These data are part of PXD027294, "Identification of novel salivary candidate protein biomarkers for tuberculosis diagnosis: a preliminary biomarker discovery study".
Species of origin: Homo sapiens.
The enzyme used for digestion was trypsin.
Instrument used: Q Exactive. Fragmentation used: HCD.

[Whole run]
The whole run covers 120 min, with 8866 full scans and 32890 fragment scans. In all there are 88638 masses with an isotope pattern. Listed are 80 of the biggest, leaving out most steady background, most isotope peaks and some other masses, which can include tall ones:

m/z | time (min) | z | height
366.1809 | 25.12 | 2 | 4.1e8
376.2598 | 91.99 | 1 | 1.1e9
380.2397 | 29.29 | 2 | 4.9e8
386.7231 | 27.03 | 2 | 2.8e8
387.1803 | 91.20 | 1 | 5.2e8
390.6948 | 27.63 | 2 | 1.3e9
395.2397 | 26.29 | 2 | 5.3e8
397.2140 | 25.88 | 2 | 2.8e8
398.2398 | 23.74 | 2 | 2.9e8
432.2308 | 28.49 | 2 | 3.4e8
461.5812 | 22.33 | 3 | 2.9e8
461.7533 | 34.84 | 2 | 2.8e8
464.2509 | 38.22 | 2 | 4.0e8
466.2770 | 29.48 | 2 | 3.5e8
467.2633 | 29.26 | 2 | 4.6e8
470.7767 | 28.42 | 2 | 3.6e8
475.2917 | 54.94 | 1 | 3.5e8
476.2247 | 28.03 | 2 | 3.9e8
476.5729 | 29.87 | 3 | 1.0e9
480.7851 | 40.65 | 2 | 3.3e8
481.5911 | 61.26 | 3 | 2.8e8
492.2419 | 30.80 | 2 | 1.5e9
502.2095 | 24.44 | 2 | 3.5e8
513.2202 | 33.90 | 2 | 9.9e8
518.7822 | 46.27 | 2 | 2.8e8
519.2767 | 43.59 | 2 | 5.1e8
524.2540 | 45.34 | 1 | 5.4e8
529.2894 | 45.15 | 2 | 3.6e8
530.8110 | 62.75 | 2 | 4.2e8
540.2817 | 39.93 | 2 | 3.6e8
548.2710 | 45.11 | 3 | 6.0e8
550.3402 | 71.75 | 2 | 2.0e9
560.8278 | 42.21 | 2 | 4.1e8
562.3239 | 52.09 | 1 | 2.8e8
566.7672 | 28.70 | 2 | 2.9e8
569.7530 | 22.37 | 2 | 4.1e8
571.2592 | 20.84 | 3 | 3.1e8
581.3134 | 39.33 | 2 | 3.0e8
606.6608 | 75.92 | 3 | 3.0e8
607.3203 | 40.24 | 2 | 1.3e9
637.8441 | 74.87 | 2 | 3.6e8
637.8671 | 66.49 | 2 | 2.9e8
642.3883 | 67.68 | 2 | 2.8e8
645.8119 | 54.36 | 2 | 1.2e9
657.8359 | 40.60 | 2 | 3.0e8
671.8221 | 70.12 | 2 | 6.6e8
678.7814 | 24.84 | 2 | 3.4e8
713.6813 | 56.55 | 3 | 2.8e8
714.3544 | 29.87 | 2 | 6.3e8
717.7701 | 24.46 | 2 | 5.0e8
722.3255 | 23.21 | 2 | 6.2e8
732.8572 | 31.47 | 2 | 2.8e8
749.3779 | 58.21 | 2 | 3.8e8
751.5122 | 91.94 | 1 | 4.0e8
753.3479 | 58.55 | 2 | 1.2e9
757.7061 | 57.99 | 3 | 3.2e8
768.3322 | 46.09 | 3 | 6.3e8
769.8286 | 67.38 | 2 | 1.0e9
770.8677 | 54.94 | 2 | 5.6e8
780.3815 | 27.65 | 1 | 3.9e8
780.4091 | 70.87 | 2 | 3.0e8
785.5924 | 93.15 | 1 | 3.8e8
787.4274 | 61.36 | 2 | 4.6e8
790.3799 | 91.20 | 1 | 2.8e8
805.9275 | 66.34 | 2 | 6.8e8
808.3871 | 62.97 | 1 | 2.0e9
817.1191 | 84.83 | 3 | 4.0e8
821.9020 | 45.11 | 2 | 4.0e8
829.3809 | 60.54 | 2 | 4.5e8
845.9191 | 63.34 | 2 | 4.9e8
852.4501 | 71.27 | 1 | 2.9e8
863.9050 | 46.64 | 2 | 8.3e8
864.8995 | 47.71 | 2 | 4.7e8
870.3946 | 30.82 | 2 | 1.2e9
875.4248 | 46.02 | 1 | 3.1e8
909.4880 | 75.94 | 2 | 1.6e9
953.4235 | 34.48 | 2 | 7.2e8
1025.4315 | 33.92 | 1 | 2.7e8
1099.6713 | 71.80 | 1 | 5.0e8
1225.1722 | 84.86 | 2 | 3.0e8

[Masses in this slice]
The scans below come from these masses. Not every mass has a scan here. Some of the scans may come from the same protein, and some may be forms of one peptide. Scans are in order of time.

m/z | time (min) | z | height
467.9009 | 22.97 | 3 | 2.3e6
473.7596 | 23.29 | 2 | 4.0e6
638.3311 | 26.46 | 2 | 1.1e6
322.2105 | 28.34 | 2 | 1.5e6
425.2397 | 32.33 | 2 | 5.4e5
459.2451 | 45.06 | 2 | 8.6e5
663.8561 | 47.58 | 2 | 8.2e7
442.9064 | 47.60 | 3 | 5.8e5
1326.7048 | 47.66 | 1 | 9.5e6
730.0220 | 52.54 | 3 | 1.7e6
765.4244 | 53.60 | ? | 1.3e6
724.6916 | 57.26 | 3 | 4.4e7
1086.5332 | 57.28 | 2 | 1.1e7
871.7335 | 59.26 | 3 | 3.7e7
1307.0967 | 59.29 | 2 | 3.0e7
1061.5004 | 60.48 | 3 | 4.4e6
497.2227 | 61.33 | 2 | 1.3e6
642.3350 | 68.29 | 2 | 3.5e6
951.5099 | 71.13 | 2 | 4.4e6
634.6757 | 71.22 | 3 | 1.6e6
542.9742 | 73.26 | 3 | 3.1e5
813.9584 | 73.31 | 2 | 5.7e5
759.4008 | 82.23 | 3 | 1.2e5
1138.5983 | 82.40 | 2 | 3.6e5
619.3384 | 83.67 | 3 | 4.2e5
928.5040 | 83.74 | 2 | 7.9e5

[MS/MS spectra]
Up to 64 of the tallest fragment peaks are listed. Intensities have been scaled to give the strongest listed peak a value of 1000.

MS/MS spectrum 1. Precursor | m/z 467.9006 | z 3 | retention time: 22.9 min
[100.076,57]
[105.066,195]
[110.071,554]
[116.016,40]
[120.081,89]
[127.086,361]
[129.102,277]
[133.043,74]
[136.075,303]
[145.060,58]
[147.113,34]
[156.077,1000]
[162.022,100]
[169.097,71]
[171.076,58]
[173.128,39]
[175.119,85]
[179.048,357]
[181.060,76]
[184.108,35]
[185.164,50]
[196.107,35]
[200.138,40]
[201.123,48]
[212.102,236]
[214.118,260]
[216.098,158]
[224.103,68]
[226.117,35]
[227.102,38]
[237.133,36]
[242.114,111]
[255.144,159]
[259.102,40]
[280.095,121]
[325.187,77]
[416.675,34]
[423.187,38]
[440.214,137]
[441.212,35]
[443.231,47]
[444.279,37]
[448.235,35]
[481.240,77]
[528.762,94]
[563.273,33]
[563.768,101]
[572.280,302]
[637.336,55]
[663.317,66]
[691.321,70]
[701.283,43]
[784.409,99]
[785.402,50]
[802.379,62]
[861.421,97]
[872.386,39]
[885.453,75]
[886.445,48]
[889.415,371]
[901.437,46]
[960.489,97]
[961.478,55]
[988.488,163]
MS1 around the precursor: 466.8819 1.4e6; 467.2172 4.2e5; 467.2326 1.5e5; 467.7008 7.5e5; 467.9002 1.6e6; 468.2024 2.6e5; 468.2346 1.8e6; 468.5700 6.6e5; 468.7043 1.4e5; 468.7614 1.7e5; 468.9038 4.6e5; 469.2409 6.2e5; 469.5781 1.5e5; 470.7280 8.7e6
What each peak is: 147.113: y1+ +K, 448.235: b4+, 129.102: y1-H2O+, 120.081: immonium F
Matches:
1) FGSRSLSTADMTK with an M+1 precursor | very weak, 30%
2) another sequence or form | moderate, 70%

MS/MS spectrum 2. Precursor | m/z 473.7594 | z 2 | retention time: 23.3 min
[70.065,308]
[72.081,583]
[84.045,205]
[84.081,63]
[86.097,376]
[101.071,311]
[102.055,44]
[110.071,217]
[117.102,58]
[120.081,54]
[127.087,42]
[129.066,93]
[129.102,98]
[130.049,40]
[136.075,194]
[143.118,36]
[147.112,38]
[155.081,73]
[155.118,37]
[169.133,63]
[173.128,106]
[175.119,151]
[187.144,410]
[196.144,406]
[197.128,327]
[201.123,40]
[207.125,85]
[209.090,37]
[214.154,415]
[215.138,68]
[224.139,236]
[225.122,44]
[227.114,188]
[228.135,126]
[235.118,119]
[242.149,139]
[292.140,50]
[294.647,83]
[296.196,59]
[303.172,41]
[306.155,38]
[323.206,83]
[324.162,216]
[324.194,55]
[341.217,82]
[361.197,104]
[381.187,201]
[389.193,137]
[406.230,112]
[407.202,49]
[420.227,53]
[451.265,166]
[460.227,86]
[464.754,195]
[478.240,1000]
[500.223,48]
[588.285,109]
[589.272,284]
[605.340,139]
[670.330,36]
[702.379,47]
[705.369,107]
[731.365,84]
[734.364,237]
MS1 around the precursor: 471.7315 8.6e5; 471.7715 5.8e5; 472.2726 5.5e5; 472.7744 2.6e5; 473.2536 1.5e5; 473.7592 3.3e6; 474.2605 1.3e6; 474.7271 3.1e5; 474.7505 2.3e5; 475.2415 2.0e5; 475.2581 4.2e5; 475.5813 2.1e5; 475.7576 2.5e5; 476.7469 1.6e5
What each peak is: 227.114: y2+ +HA, 381.187: y4+ +GP, 478.240: y5+ +P, 705.369: y7+ +VQ, 242.149: b2+ +QL, 341.217: b3+ +V, 306.155: y3-H2O+, 589.272: y6-NH3+, 224.139: b2-H2O+, 225.122: b2-NH3+, 323.206: b3-H2O+, 324.194: b3-NH3+, 451.265: b4-H2O+, 605.340: b6-H2O+, 420.227: b8-H2O++, 101.071: a1+, 214.154: a2+, 464.754: precursor-H2O++, 127.087: int. PG-CO, 155.081: int. PG, 207.125: int. PH-CO, 228.135: int. VQ, 235.118: int. PH, 292.140: int. GPH, 389.193: int. PGPH, 70.065: immonium P, 72.081: immonium V, 84.045: immonium Q-NH3, 86.097: immonium L/I, 110.071: immonium H
Matches:
1) QLVQPGPHA | very strong, 99%

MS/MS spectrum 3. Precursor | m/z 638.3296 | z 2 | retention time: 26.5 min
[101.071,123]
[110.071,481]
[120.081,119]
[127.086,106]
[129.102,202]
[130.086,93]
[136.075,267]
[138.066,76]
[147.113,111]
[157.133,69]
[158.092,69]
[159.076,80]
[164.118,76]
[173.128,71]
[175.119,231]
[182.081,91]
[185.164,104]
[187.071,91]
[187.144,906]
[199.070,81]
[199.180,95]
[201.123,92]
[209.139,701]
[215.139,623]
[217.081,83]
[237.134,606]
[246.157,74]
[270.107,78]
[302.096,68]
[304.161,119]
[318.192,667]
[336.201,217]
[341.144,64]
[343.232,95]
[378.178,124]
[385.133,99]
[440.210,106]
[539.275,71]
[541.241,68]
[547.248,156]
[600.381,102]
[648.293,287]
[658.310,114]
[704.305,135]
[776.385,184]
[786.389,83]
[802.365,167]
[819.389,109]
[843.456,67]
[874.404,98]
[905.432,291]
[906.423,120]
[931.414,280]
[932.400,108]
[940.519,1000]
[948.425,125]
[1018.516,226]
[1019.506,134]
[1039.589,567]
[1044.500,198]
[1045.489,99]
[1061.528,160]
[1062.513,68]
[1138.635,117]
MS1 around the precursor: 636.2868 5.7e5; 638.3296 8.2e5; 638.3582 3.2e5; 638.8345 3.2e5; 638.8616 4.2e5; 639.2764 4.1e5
What each peak is: 175.119: y1+ +R, 304.161: y2+ +E, 547.248: y4+ +NE, 648.293: y5+ +T, 819.389: y6+ +K[+43.0058], 1061.528: y8+ +IE, 215.139: b2+ +TL, 843.456: b7+, 158.092: y1-NH3+, 802.365: y6-NH3+, 931.414: y7-NH3+, 1044.500: y8-NH3+, 187.144: a2+
Matches:
1) TLIEK[+43.0058]TNEER | moderate, 80%
2) another sequence or form | very weak, 20%

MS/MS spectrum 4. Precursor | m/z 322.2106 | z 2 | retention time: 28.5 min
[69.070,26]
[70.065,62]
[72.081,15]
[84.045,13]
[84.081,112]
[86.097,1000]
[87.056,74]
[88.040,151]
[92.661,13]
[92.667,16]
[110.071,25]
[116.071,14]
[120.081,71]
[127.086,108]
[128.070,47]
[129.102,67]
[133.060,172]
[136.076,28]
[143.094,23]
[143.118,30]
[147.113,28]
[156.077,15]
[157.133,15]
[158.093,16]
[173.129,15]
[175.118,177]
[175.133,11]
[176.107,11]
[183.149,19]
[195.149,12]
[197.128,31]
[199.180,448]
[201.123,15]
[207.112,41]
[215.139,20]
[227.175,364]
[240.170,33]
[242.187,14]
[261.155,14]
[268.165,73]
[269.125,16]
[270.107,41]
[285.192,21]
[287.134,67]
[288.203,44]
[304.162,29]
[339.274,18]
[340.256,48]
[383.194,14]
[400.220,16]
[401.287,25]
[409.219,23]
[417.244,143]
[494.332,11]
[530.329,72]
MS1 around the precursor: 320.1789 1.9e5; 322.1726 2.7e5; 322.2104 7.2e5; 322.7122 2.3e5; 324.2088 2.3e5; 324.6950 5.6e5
What each peak is: 147.113: y1+ +K, 417.244: y5+, 530.329: y6+ +L, 227.175: b2+ +LL, 129.102: y1-H2O+, 400.220: y5-NH3+, 199.180: a2+, 84.081: immonium K-NH3, 86.097: immonium L/I
Matches:
1) LLAAAGK | moderate, 75%
2) another sequence or form | very weak, 25%

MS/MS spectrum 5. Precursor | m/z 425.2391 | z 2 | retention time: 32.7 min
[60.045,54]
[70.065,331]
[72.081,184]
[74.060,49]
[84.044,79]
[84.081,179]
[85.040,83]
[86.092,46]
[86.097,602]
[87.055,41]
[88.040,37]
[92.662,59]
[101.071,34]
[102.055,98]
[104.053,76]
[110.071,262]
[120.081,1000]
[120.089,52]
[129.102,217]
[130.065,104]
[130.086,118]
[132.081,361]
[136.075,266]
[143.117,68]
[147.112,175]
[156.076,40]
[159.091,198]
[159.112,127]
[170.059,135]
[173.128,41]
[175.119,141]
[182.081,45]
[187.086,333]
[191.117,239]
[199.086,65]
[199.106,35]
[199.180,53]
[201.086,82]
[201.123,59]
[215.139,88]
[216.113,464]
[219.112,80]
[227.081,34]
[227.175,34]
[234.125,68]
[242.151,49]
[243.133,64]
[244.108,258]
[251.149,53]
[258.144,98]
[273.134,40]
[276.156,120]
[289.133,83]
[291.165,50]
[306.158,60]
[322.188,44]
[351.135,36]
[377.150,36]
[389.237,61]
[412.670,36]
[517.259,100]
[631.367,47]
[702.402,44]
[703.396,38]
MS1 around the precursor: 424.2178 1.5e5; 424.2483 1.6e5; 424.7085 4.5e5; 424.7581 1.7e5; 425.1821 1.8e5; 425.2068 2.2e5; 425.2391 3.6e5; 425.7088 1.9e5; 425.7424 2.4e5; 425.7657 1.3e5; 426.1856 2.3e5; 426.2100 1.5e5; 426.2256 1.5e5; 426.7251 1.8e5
What each peak is: 147.112: y1+ +K, 276.156: y2+ +E, 389.237: y3+ +I, 631.367: y5+ +EI, 702.402: y6+ +A, 219.112: b2+ +FA, 129.102: y1-H2O+, 130.086: y1-NH3+, 258.144: y2-H2O+, 191.117: a2+, 84.044: immonium E-H2O, 84.081: immonium K-NH3, 86.097: immonium L/I, 102.055: immonium E, 120.081: immonium F
Matches:
1) FAEIIEK | very strong, 99%

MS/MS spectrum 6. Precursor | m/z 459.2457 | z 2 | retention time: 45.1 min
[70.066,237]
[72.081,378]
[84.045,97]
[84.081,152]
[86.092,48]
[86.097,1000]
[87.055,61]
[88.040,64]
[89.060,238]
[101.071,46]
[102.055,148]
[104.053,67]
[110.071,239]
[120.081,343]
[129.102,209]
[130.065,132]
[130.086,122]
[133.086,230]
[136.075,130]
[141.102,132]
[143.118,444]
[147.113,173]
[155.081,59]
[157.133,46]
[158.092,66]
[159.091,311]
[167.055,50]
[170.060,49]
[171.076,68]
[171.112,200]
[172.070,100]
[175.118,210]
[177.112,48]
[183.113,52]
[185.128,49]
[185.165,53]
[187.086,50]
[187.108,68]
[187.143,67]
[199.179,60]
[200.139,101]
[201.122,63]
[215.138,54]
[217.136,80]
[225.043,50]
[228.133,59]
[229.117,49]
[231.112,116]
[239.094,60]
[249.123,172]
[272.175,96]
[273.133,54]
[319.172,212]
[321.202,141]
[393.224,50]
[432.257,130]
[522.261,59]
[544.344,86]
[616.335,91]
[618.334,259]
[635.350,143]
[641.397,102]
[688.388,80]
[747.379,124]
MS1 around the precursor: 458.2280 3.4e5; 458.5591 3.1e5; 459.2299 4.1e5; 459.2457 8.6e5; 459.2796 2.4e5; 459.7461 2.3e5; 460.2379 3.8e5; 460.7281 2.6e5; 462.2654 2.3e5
What each peak is: 147.113: y1+ +K, 432.257: y3+ +K[+43.0058]N, 618.334: y4+ +W, 747.379: y5+ +E, 171.112: b2+ +GL, 129.102: y1-H2O+, 130.086: y1-NH3+, 143.118: a2+, 84.045: immonium E-H2O, 84.081: immonium K-NH3, 86.097: immonium L/I, 87.055: immonium N, 102.055: immonium E, 159.091: immonium W
Matches:
1) GLEWK[+43.0058]NK | weak, 60%
2) another sequence or form | weak, 40%

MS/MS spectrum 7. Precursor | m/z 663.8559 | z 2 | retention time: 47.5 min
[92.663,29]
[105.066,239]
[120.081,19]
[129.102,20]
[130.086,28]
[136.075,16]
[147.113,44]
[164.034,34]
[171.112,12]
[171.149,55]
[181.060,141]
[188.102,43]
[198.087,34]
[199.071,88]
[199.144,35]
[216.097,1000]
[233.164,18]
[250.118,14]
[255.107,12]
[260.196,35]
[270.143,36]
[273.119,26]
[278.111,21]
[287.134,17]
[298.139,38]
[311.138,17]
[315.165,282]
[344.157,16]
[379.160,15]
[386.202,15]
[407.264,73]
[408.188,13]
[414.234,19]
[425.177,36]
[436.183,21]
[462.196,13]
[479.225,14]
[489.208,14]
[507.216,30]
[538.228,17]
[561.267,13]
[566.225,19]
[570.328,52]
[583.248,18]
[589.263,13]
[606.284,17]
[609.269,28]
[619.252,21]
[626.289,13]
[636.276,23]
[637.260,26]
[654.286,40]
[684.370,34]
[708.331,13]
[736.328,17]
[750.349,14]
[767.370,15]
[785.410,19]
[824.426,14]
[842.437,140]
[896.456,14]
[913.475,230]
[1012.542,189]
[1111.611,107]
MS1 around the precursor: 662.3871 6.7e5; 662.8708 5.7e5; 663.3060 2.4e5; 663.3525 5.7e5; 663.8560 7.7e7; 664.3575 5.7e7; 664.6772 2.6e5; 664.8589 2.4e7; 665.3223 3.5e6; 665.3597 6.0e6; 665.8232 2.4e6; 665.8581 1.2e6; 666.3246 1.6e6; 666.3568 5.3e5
What each peak is: 147.113: y1+ +K, 260.196: y2+ +I, 407.264: y3+ +F, 570.328: y4+ +Y, 684.370: y5+ +N, 785.410: y6+ +T, 842.437: y7+ +G, 913.475: y8+ +A, 1012.542: y9+ +V, 1111.611: y10+ +V, 216.097: b2+ +SQ, 315.165: b3+ +V, 414.234: b4+ +V, 129.102: y1-H2O+, 130.086: y1-NH3+, 824.426: y7-H2O+, 896.456: y8-NH3+, 198.087: b2-H2O+, 199.071: b2-NH3+, 298.139: b3-NH3+, 188.102: a2+, 171.112: int. VA, 171.149: int. VV-CO, 199.144: int. VV, 250.118: int. NY-CO, 255.107: int. GTN-H2O, 273.119: int. GTN, 278.111: int. NY, 311.138: int. YF, 344.157: int. AGTN, 379.160: int. TNY, 436.183: int. GTNY, 120.081: immonium F, 136.075: immonium Y
Matches:
1) SQVVAGTNYFIK | very strong, 99%

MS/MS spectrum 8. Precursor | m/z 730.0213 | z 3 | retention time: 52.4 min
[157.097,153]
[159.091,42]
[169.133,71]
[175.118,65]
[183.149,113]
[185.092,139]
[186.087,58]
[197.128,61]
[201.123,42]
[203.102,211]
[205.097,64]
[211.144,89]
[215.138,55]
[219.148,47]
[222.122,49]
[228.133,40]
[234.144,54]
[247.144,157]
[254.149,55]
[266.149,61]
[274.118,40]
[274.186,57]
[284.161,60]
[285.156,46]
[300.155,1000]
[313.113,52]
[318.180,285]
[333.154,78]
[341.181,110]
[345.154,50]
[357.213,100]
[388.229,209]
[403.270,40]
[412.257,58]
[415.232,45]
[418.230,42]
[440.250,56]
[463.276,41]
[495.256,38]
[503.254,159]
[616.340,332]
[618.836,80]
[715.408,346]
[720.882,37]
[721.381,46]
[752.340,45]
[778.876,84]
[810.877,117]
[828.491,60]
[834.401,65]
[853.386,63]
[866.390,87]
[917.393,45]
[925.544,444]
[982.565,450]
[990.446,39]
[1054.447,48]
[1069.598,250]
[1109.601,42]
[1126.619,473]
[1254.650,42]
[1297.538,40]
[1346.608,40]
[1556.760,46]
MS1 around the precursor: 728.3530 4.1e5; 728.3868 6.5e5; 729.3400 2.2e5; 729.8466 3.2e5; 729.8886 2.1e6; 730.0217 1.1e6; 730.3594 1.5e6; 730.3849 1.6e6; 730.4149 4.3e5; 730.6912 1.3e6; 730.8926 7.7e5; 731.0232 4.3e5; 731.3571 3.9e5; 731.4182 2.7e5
What each peak is: 234.144: y2+ +SK, 917.393: y8+, 1054.447: y9+ +H, 1297.538: y11+ +NE, 810.877: y14++ +PIL, 185.092: b2+ +SP, 284.161: b3+ +V, 341.181: b4+ +G, 440.250: b5+ +V, 752.340: y7-CH4SO+, 853.386: y8-CH4SO+, 990.446: y9-CH4SO+, 1346.608: y12-CH4SO+, 1556.760: y14-CH4SO+, 778.876: y14-CH4SO++, 866.390: y15-NH3++, 266.149: b3-H2O+, 1254.650: b12-NH3+, 157.097: a2+, 412.257: a5+
Matches:
1) SPVGVQPILNEHTFC[+57.0215]AGM[+15.9949]SK | strong, 90%

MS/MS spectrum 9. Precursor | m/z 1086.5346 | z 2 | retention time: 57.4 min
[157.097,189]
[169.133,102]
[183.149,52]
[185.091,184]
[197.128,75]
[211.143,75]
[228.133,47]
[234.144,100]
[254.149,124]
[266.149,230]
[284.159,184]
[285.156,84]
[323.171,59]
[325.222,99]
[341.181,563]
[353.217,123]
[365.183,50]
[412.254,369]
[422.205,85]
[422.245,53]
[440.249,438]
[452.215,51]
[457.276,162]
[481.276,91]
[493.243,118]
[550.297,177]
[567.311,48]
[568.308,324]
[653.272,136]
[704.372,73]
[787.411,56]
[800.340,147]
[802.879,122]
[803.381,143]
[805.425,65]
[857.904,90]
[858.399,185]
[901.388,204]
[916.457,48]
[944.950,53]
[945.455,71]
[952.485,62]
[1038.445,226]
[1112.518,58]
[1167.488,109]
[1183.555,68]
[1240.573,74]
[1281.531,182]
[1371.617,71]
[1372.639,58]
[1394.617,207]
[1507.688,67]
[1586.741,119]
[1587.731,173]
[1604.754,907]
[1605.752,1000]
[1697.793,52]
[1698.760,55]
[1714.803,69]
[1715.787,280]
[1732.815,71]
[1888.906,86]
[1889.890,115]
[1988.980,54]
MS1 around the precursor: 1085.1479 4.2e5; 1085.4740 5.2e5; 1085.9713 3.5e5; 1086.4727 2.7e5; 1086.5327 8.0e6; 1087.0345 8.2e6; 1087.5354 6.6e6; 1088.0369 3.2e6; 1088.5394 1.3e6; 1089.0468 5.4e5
Compared with scan 8, this peptide measures about 15.99 Da lighter. Shared peaks include scan 8's b2+, b3+, b4+, b5+ and y2+. Moved by the same mass, divided by the ion's charge: that scan's y8+ to 901.388, y9+ to 1038.445, y11+ to 1281.531, y14++ to 802.879.
What each peak is: 234.144: y2+ +SK, 365.183: y3+ +M, 422.205: y4+ +G, 493.243: y5+ +A, 653.272: y6+ +C[+57.0215], 800.340: y7+ +F, 901.388: y8+ +T, 1038.445: y9+ +H, 1167.488: y10+ +E, 1281.531: y11+ +N, 1394.617: y12+ +L, 1507.688: y13+ +I, 1604.754: y14+ +P, 802.879: y14++, 1732.815: y15+ +Q, 1888.906: y17+ +GV, 944.950: y17++, 185.091: b2+ +SP, 284.159: b3+ +V, 341.181: b4+ +G, 440.249: b5+ +V, 568.308: b6+ +Q, 1586.741: y14-H2O+, 1587.731: y14-NH3+, 1714.803: y15-H2O+, 1715.787: y15-NH3+, 857.904: y15-H2O++, 858.399: y15-NH3++, 266.149: b3-H2O+, 323.171: b4-H2O+, 550.297: b6-H2O+, 157.097: a2+, 412.254: a5+, 169.133: int. PV-CO, 183.149: int. PI-CO, 197.128: int. PV, 211.143: int. PI, 228.133: int. VQ, 254.149: int. PVG, 285.156: int. GVQ, 353.217: int. PVGV, 481.276: int. PVGVQ, 567.311: int. PILNE, 704.372: int. PILNEH, 803.381: y14++ M+1, 945.455: y17++ M+1, 1605.752: y14+ M+1
Matches:
1) SPVGVQPILNEHTFC[+57.0215]AGMSK | very strong, 99%

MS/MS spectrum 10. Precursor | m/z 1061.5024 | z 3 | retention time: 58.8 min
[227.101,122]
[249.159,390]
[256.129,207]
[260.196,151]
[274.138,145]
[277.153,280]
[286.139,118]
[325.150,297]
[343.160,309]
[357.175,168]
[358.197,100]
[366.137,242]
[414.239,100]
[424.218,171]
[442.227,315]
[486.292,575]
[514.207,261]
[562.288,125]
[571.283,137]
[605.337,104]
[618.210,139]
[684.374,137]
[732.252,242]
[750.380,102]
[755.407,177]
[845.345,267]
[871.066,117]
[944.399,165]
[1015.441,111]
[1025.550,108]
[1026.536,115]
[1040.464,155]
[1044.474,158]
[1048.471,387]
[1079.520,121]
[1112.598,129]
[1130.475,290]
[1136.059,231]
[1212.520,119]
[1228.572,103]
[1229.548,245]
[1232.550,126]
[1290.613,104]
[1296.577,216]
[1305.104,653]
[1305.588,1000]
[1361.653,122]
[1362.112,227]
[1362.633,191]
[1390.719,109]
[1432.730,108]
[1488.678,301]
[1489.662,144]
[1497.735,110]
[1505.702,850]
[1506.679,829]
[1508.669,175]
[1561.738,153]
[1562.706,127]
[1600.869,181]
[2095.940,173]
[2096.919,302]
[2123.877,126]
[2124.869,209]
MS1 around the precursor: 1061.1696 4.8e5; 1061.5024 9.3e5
What each peak is: 260.196: y2+ +LK, 2096.919: y17+, 1362.633: y23++, 357.175: b3+ +NIE, 1040.464: y17-NH3++, 1305.104: y22-H2O++, 1305.588: y22-NH3++, 1508.669: b26-NH3++
Matches:
1) NIEVPETKTASFEC[+57.0215]EVSHFNVPSMWLK with an M+3 precursor | very weak, 15%
2) NIEVPETKTASFEC[+57.0215]EVSHFN[+0.9840]VPSMWLK with an M+2 precursor | very weak, 5%
3) SGVSRTHSLPNDSYM[+15.9949]C[+57.0215]RHGSTAEGPLGHR | very weak, 5%
4) another sequence or form | moderate, 75%

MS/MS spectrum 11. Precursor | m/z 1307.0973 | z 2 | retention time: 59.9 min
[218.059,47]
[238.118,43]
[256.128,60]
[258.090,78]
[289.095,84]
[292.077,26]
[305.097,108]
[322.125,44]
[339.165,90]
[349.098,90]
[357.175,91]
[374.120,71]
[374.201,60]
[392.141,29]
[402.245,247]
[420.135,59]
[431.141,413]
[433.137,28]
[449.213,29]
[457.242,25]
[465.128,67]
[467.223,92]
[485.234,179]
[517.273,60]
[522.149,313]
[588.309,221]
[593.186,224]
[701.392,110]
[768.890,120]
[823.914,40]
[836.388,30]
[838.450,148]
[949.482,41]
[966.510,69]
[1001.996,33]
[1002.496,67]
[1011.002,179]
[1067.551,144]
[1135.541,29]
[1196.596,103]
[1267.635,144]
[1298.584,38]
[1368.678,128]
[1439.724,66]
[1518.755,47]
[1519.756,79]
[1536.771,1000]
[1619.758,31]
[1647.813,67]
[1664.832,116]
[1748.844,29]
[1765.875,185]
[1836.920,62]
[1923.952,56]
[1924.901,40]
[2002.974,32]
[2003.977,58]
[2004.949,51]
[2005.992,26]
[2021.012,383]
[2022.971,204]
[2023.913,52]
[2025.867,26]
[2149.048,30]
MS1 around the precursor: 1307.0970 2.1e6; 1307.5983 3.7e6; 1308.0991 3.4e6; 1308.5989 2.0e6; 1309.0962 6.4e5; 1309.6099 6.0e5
What each peak is: 402.245: y3+ +QVR, 517.273: y4+ +D, 588.309: y5+ +A, 701.392: y6+ +I, 838.450: y7+ +H, 966.510: y8+ +Q, 1067.551: y9+ +T, 1196.596: y10+ +E, 1267.635: y11+ +A, 1368.678: y12+ +T, 1439.724: y13+ +A, 1536.771: y14+ +P, 768.890: y14++, 1664.832: y15+ +Q, 1765.875: y16+ +T, 1836.920: y17+ +A, 1923.952: y18+ +S, 2021.012: y19+ +P, 1011.002: y19++, 2149.048: y21+ +GA, 305.097: b2+ +[+42.0106]-MM, 465.128: b3+ +C[+57.0215], 522.149: b4+ +G, 593.186: b5+ +A, 2025.867: b19+, 949.482: y8-NH3+, 1518.755: y14-H2O+, 1519.756: y14-NH3+, 1647.813: y15-NH3+, 823.914: y15-H2O++, 1748.844: y16-NH3+, 2002.974: y19-H2O+, 2003.977: y19-NH3+, 1001.996: y19-H2O++, 1002.496: y19-NH3++, 1298.584: precursor-NH3++, 218.059: int. C[+57.0215]G, 238.118: int. APS-H2O, 256.128: int. APS, 289.095: int. C[+57.0215]GA, 292.077: int. MC[+57.0215], 349.098: int. MC[+57.0215]G, 357.175: int. PSAT, 420.135: int. MC[+57.0215]GA, 485.234: int. PSATQ
Matches:
1) [+42.0106]-MMC[+57.0215]GAPSATQPATAETQHIADQVR | very strong, 99%

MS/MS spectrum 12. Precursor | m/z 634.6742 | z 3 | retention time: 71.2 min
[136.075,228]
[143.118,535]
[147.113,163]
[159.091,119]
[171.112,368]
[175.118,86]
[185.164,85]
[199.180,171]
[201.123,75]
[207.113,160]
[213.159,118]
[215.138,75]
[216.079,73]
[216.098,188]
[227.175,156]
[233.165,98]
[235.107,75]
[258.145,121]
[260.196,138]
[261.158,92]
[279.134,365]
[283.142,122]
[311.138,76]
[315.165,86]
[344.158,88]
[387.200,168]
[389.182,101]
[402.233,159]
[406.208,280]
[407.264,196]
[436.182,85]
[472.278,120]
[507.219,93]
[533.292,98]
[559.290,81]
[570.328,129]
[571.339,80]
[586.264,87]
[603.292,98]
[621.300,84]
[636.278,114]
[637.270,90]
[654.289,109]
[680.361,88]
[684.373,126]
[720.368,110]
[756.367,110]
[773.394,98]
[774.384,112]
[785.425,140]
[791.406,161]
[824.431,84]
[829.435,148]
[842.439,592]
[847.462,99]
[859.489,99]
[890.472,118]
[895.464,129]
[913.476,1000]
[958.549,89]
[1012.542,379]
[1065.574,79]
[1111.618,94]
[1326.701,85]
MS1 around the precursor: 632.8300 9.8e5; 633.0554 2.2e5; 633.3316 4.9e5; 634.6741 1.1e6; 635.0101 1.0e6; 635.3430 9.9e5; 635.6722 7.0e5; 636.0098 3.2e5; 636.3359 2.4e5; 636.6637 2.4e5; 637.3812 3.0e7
Relative to scan 7, the neutral mass is about 575.30 Da heavier. Shared peaks include that scan's y3+, y4+, y5+, y6+, y7+, y8+, y9+ and y10+. Shifted by that mass: scan 7's b2+ to 791.406 (b7+ here), b3+ to 890.472 (b8+ here).
What each peak is: 147.113: y1+ +K, 260.196: y2+ +I, 407.264: y3+ +F, 570.328: y4+ +Y, 684.373: y5+ +N, 785.425: y6+ +T, 842.439: y7+ +G, 913.476: y8+ +A, 1012.542: y9+ +V, 1111.618: y10+ +V, 1326.701: y12+ +SQ, 171.112: b2+ +AV, 258.145: b3+ +S, 791.406: b7+, 890.472: b8+ +V, 824.431: y7-H2O+, 895.464: y8-H2O+, 387.200: b4-H2O+, 559.290: b5-NH3+, 773.394: b7-H2O+, 774.384: b7-NH3+, 143.118: a2+, 207.113: int. SF-CO, 216.098: int. SQ, 233.165: int. FI-CO, 235.107: int. SF, 261.158: int. FI, 283.142: int. YF-CO, 311.138: int. YF, 315.165: int. SQV, 344.158: int. AGTN, 406.208: int. SFK[+43.0058], 436.182: int. GTNY, 136.075: immonium Y
Matches:
1) AVSFK[+43.0058]SQVVAGTNYFIK | strong, 90%

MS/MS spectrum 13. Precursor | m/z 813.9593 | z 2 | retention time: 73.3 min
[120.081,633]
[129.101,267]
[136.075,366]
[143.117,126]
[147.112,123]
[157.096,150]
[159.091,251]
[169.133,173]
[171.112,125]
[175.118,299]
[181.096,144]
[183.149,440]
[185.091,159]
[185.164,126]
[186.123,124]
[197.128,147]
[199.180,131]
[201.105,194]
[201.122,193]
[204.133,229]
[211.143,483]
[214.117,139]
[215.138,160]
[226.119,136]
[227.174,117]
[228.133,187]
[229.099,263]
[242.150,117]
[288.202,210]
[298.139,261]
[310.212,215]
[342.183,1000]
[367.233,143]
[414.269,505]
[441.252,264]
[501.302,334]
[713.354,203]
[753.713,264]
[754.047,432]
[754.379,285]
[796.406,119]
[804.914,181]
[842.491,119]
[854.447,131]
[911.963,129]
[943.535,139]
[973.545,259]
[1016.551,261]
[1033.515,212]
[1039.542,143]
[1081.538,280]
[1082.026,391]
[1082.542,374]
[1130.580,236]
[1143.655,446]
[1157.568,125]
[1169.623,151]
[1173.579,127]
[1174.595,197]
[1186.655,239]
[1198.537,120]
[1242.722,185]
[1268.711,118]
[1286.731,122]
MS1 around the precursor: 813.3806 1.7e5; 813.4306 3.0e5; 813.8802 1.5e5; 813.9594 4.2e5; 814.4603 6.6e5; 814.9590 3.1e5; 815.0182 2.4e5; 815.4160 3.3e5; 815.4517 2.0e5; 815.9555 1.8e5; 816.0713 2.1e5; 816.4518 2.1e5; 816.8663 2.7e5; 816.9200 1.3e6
What each peak is: 147.112: y1+ +K, 204.133: y2+ +G, 414.269: y4+ +PL, 501.302: y5+ +S, 1016.551: y9+, 1186.655: y11+ +GL, 229.099: b2+ +MP, 342.183: b3+ +I, 441.252: b4+ +V, 129.101: y1-H2O+, 186.123: y2-H2O+, 1169.623: y11-NH3+, 201.105: a2+, 228.133: int. GLG, 310.212: int. PIV, 367.233: int. PIVG, 159.091: immonium W
Matches:
1) MPIVGLGTWK[+43.0058]SPLGK | strong, 85%
2) another sequence or form | very weak, 15%

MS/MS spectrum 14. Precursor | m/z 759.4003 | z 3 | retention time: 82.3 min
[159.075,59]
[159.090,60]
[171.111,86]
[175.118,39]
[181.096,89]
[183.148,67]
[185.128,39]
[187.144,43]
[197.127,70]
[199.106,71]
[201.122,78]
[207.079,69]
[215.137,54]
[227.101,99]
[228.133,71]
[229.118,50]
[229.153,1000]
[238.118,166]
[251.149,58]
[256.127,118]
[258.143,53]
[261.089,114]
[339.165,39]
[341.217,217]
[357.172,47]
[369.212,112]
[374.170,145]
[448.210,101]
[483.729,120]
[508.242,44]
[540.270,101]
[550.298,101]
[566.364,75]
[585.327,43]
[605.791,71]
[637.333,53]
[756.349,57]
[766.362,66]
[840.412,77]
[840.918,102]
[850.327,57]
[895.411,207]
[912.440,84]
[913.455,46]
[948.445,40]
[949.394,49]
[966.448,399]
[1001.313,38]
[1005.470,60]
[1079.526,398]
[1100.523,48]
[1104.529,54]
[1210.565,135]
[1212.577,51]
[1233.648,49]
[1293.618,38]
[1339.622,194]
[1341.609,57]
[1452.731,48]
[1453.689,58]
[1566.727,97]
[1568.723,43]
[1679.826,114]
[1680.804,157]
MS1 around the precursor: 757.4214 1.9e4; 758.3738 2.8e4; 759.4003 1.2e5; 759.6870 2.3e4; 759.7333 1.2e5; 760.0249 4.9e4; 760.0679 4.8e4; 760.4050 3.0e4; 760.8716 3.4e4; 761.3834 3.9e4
What each peak is: 229.153: y2+ +PI, 251.149: b2+ +HL, 550.298: b5+ +EGL, 637.333: b6+ +S, 766.362: b7+ +E, 895.411: b8+ +E, 448.210: b8++, 966.448: b9+ +A, 483.729: b9++, 1079.526: b10+ +I, 540.270: b10++, 1210.565: b11+ +M, 605.791: b11++, 1339.622: b12+ +E, 1566.727: b14+ +LN, 1679.826: b15+ +L, 840.412: b15++, 948.445: b9-H2O+, 159.075: int. TG, 171.111: int. GL, 181.096: int. PT-H2O, 185.128: int. AI, 199.106: int. PT, 201.122: int. LS, 228.133: int. LN, 238.118: int. PTG-H2O, 256.127: int. PTG, 258.143: int. GLS, 261.089: int. ME, 339.165: int. ELN-H2O, 341.217: int. LNL, 357.172: int. ELN, 369.212: int. LPTG, 374.170: int. IME, 840.918: b15++ M+1
Matches:
1) HLEGLSEEAIMELNLPTGIPI | very strong, 99%

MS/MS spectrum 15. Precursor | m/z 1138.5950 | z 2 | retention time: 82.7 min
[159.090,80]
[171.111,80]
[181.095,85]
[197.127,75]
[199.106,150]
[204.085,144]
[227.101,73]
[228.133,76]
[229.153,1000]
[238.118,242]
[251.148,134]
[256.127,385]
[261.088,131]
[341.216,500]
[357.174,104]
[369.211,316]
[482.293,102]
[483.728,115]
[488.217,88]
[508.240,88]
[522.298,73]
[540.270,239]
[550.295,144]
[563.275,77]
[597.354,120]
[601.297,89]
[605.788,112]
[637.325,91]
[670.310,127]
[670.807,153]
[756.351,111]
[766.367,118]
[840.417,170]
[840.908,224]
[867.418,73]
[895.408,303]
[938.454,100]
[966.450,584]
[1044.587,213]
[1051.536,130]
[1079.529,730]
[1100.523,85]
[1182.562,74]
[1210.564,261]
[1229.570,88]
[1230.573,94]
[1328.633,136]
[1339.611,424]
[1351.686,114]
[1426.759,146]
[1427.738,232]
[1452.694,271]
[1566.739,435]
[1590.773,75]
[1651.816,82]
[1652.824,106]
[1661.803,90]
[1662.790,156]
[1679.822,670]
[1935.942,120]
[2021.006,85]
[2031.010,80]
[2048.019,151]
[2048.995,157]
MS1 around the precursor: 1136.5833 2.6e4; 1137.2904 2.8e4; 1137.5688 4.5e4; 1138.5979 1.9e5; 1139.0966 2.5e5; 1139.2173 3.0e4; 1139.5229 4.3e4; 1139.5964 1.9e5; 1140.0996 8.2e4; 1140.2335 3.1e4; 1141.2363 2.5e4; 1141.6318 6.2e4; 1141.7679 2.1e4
Same neutral mass as scan 14, at another charge and at about the same time. Shared peaks include that scan's b10++, b11+, b11++, b12+, b14+, b15+, b15++ and y2+.
What each peak is: 229.153: y2+ +PI, 597.354: y6+, 251.148: b2+ +HL, 550.295: b5+ +EGL, 637.325: b6+ +S, 766.367: b7+ +E, 895.408: b8+ +E, 966.450: b9+ +A, 1079.529: b10+ +I, 540.270: b10++, 1210.564: b11+ +M, 605.788: b11++, 1339.611: b12+ +E, 670.310: b12++, 1452.694: b13+ +L, 1566.739: b14+ +N, 1679.822: b15+ +L, 840.417: b15++, 2048.019: b19+, 482.293: y5-H2O+, 1661.803: b15-H2O+, 1662.790: b15-NH3+, 2031.010: b19-NH3+, 522.298: a5+, 867.418: a8+, 938.454: a9+, 1051.536: a10+, 1651.816: a15+, 171.111: int. GL, 181.095: int. PT-H2O, 199.106: int. PT, 228.133: int. LN, 238.118: int. PTG-H2O, 256.127: int. PTG, 261.088: int. ME, 341.216: int. LNL, 357.174: int. ELN, 369.211: int. LPTG, 488.217: int. MELN, 670.807: b12++ M+1, 1652.824: a15+ M+1
Matches:
1) HLEGLSEEAIMELNLPTGIPI | very strong, 99%

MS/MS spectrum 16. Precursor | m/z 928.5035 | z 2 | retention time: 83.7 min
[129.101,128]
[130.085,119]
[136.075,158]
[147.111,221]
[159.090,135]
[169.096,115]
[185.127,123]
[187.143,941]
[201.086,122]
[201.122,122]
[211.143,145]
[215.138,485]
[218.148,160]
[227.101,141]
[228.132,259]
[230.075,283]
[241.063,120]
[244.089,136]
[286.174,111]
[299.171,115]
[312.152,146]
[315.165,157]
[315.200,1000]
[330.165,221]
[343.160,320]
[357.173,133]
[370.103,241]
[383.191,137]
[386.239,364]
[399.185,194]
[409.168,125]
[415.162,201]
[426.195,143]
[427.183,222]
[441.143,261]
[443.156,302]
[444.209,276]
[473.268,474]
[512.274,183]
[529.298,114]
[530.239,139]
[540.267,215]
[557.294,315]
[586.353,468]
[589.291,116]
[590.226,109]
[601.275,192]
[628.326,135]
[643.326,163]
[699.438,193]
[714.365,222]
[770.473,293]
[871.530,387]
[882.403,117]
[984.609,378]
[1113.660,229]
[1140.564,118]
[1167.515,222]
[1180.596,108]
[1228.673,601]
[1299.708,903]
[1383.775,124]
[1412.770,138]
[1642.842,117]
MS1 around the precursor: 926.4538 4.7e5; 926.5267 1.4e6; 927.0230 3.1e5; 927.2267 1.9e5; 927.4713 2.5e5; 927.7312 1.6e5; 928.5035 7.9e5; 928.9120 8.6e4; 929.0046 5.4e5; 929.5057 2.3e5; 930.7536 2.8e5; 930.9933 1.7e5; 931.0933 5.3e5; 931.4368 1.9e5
What each peak is: 147.111: y1+ +K, 218.148: y2+ +A, 315.200: y3+ +P, 386.239: y4+ +A, 473.268: y5+ +S, 586.353: y6+ +L, 699.438: y7+ +I, 770.473: y8+ +A, 871.530: y9+ +T, 984.609: y10+ +L, 1113.660: y11+ +E, 1228.673: y12+ +D, 1299.708: y13+ +A, 215.138: b2+ +TL, 330.165: b3+ +D, 444.209: b4+ +N, 557.294: b5+ +L, 628.326: b6+ +A, 129.101: y1-H2O+, 130.085: y1-NH3+, 201.122: y2-NH3+, 312.152: b3-H2O+, 426.195: b4-H2O+, 427.183: b4-NH3+, 540.267: b5-NH3+, 187.143: a2+, 529.298: a5+, 169.096: int. AP, 185.127: int. LA, 228.132: int. NL, 230.075: int. DN, 286.174: int. LTA, 299.171: int. NLA, 343.160: int. LDN
Matches:
1) TLDNLADELTAILSAPAK | very strong, 99%

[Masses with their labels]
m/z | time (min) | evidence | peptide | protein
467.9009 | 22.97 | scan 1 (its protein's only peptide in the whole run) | FGSRSLSTADMTK with an M+1 precursor (only a guess) | LAP3, if the peptide is right (rests on one peptide)
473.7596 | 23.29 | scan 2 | QLVQPGPHA | PRSS27
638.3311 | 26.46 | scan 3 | TLIEK[+43.0058]TNEER (uncertain) | CLU, if the peptide is right
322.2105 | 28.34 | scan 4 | LLAAAGK (uncertain) | ANKRD30B (or a close relative), if the peptide is right
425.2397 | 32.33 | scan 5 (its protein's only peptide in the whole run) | FAEIIEK | LAP3 (rests on one peptide)
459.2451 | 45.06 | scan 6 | GLEWK[+43.0058]NK (uncertain) | ANKRD30B, if the peptide is right
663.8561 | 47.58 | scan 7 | SQVVAGTNYFIK | CSTB
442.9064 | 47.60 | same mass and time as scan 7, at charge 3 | SQVVAGTNYFIK | CSTB
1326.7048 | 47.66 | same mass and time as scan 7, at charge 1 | SQVVAGTNYFIK | CSTB
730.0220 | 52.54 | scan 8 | SPVGVQPILNEHTFC[+57.0215]AGM[+15.9949]SK | HP
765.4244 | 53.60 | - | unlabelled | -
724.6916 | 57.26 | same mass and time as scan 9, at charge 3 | SPVGVQPILNEHTFC[+57.0215]AGMSK | HP
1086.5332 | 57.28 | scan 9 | SPVGVQPILNEHTFC[+57.0215]AGMSK | HP
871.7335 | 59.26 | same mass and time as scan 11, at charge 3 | [+42.0106]-MMC[+57.0215]GAPSATQPATAETQHIADQVR | CSTB
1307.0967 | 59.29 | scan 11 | [+42.0106]-MMC[+57.0215]GAPSATQPATAETQHIADQVR | CSTB
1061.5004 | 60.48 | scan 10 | NIEVPETKTASFEC[+57.0215]EVSHFNVPSMWLK with an M+3 precursor (only a guess) | TTN, if the peptide is right
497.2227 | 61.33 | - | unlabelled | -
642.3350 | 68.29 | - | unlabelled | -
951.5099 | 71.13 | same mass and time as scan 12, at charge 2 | AVSFK[+43.0058]SQVVAGTNYFIK | CSTB
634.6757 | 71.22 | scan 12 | AVSFK[+43.0058]SQVVAGTNYFIK | CSTB
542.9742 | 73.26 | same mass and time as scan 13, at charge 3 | MPIVGLGTWK[+43.0058]SPLGK | AKR1B10
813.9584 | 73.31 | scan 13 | MPIVGLGTWK[+43.0058]SPLGK | AKR1B10
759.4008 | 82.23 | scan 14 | HLEGLSEEAIMELNLPTGIPI | PGAM1
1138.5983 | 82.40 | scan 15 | HLEGLSEEAIMELNLPTGIPI | PGAM1
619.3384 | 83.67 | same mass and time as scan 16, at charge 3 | TLDNLADELTAILSAPAK | GBP6
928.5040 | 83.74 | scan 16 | TLDNLADELTAILSAPAK | GBP6

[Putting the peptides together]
- Scans 7, 11 and 12: 3 peptides of Cystatin-B (CSTB, P04080). These scans cover residues 1-24 and 40-56 of its 98 residues.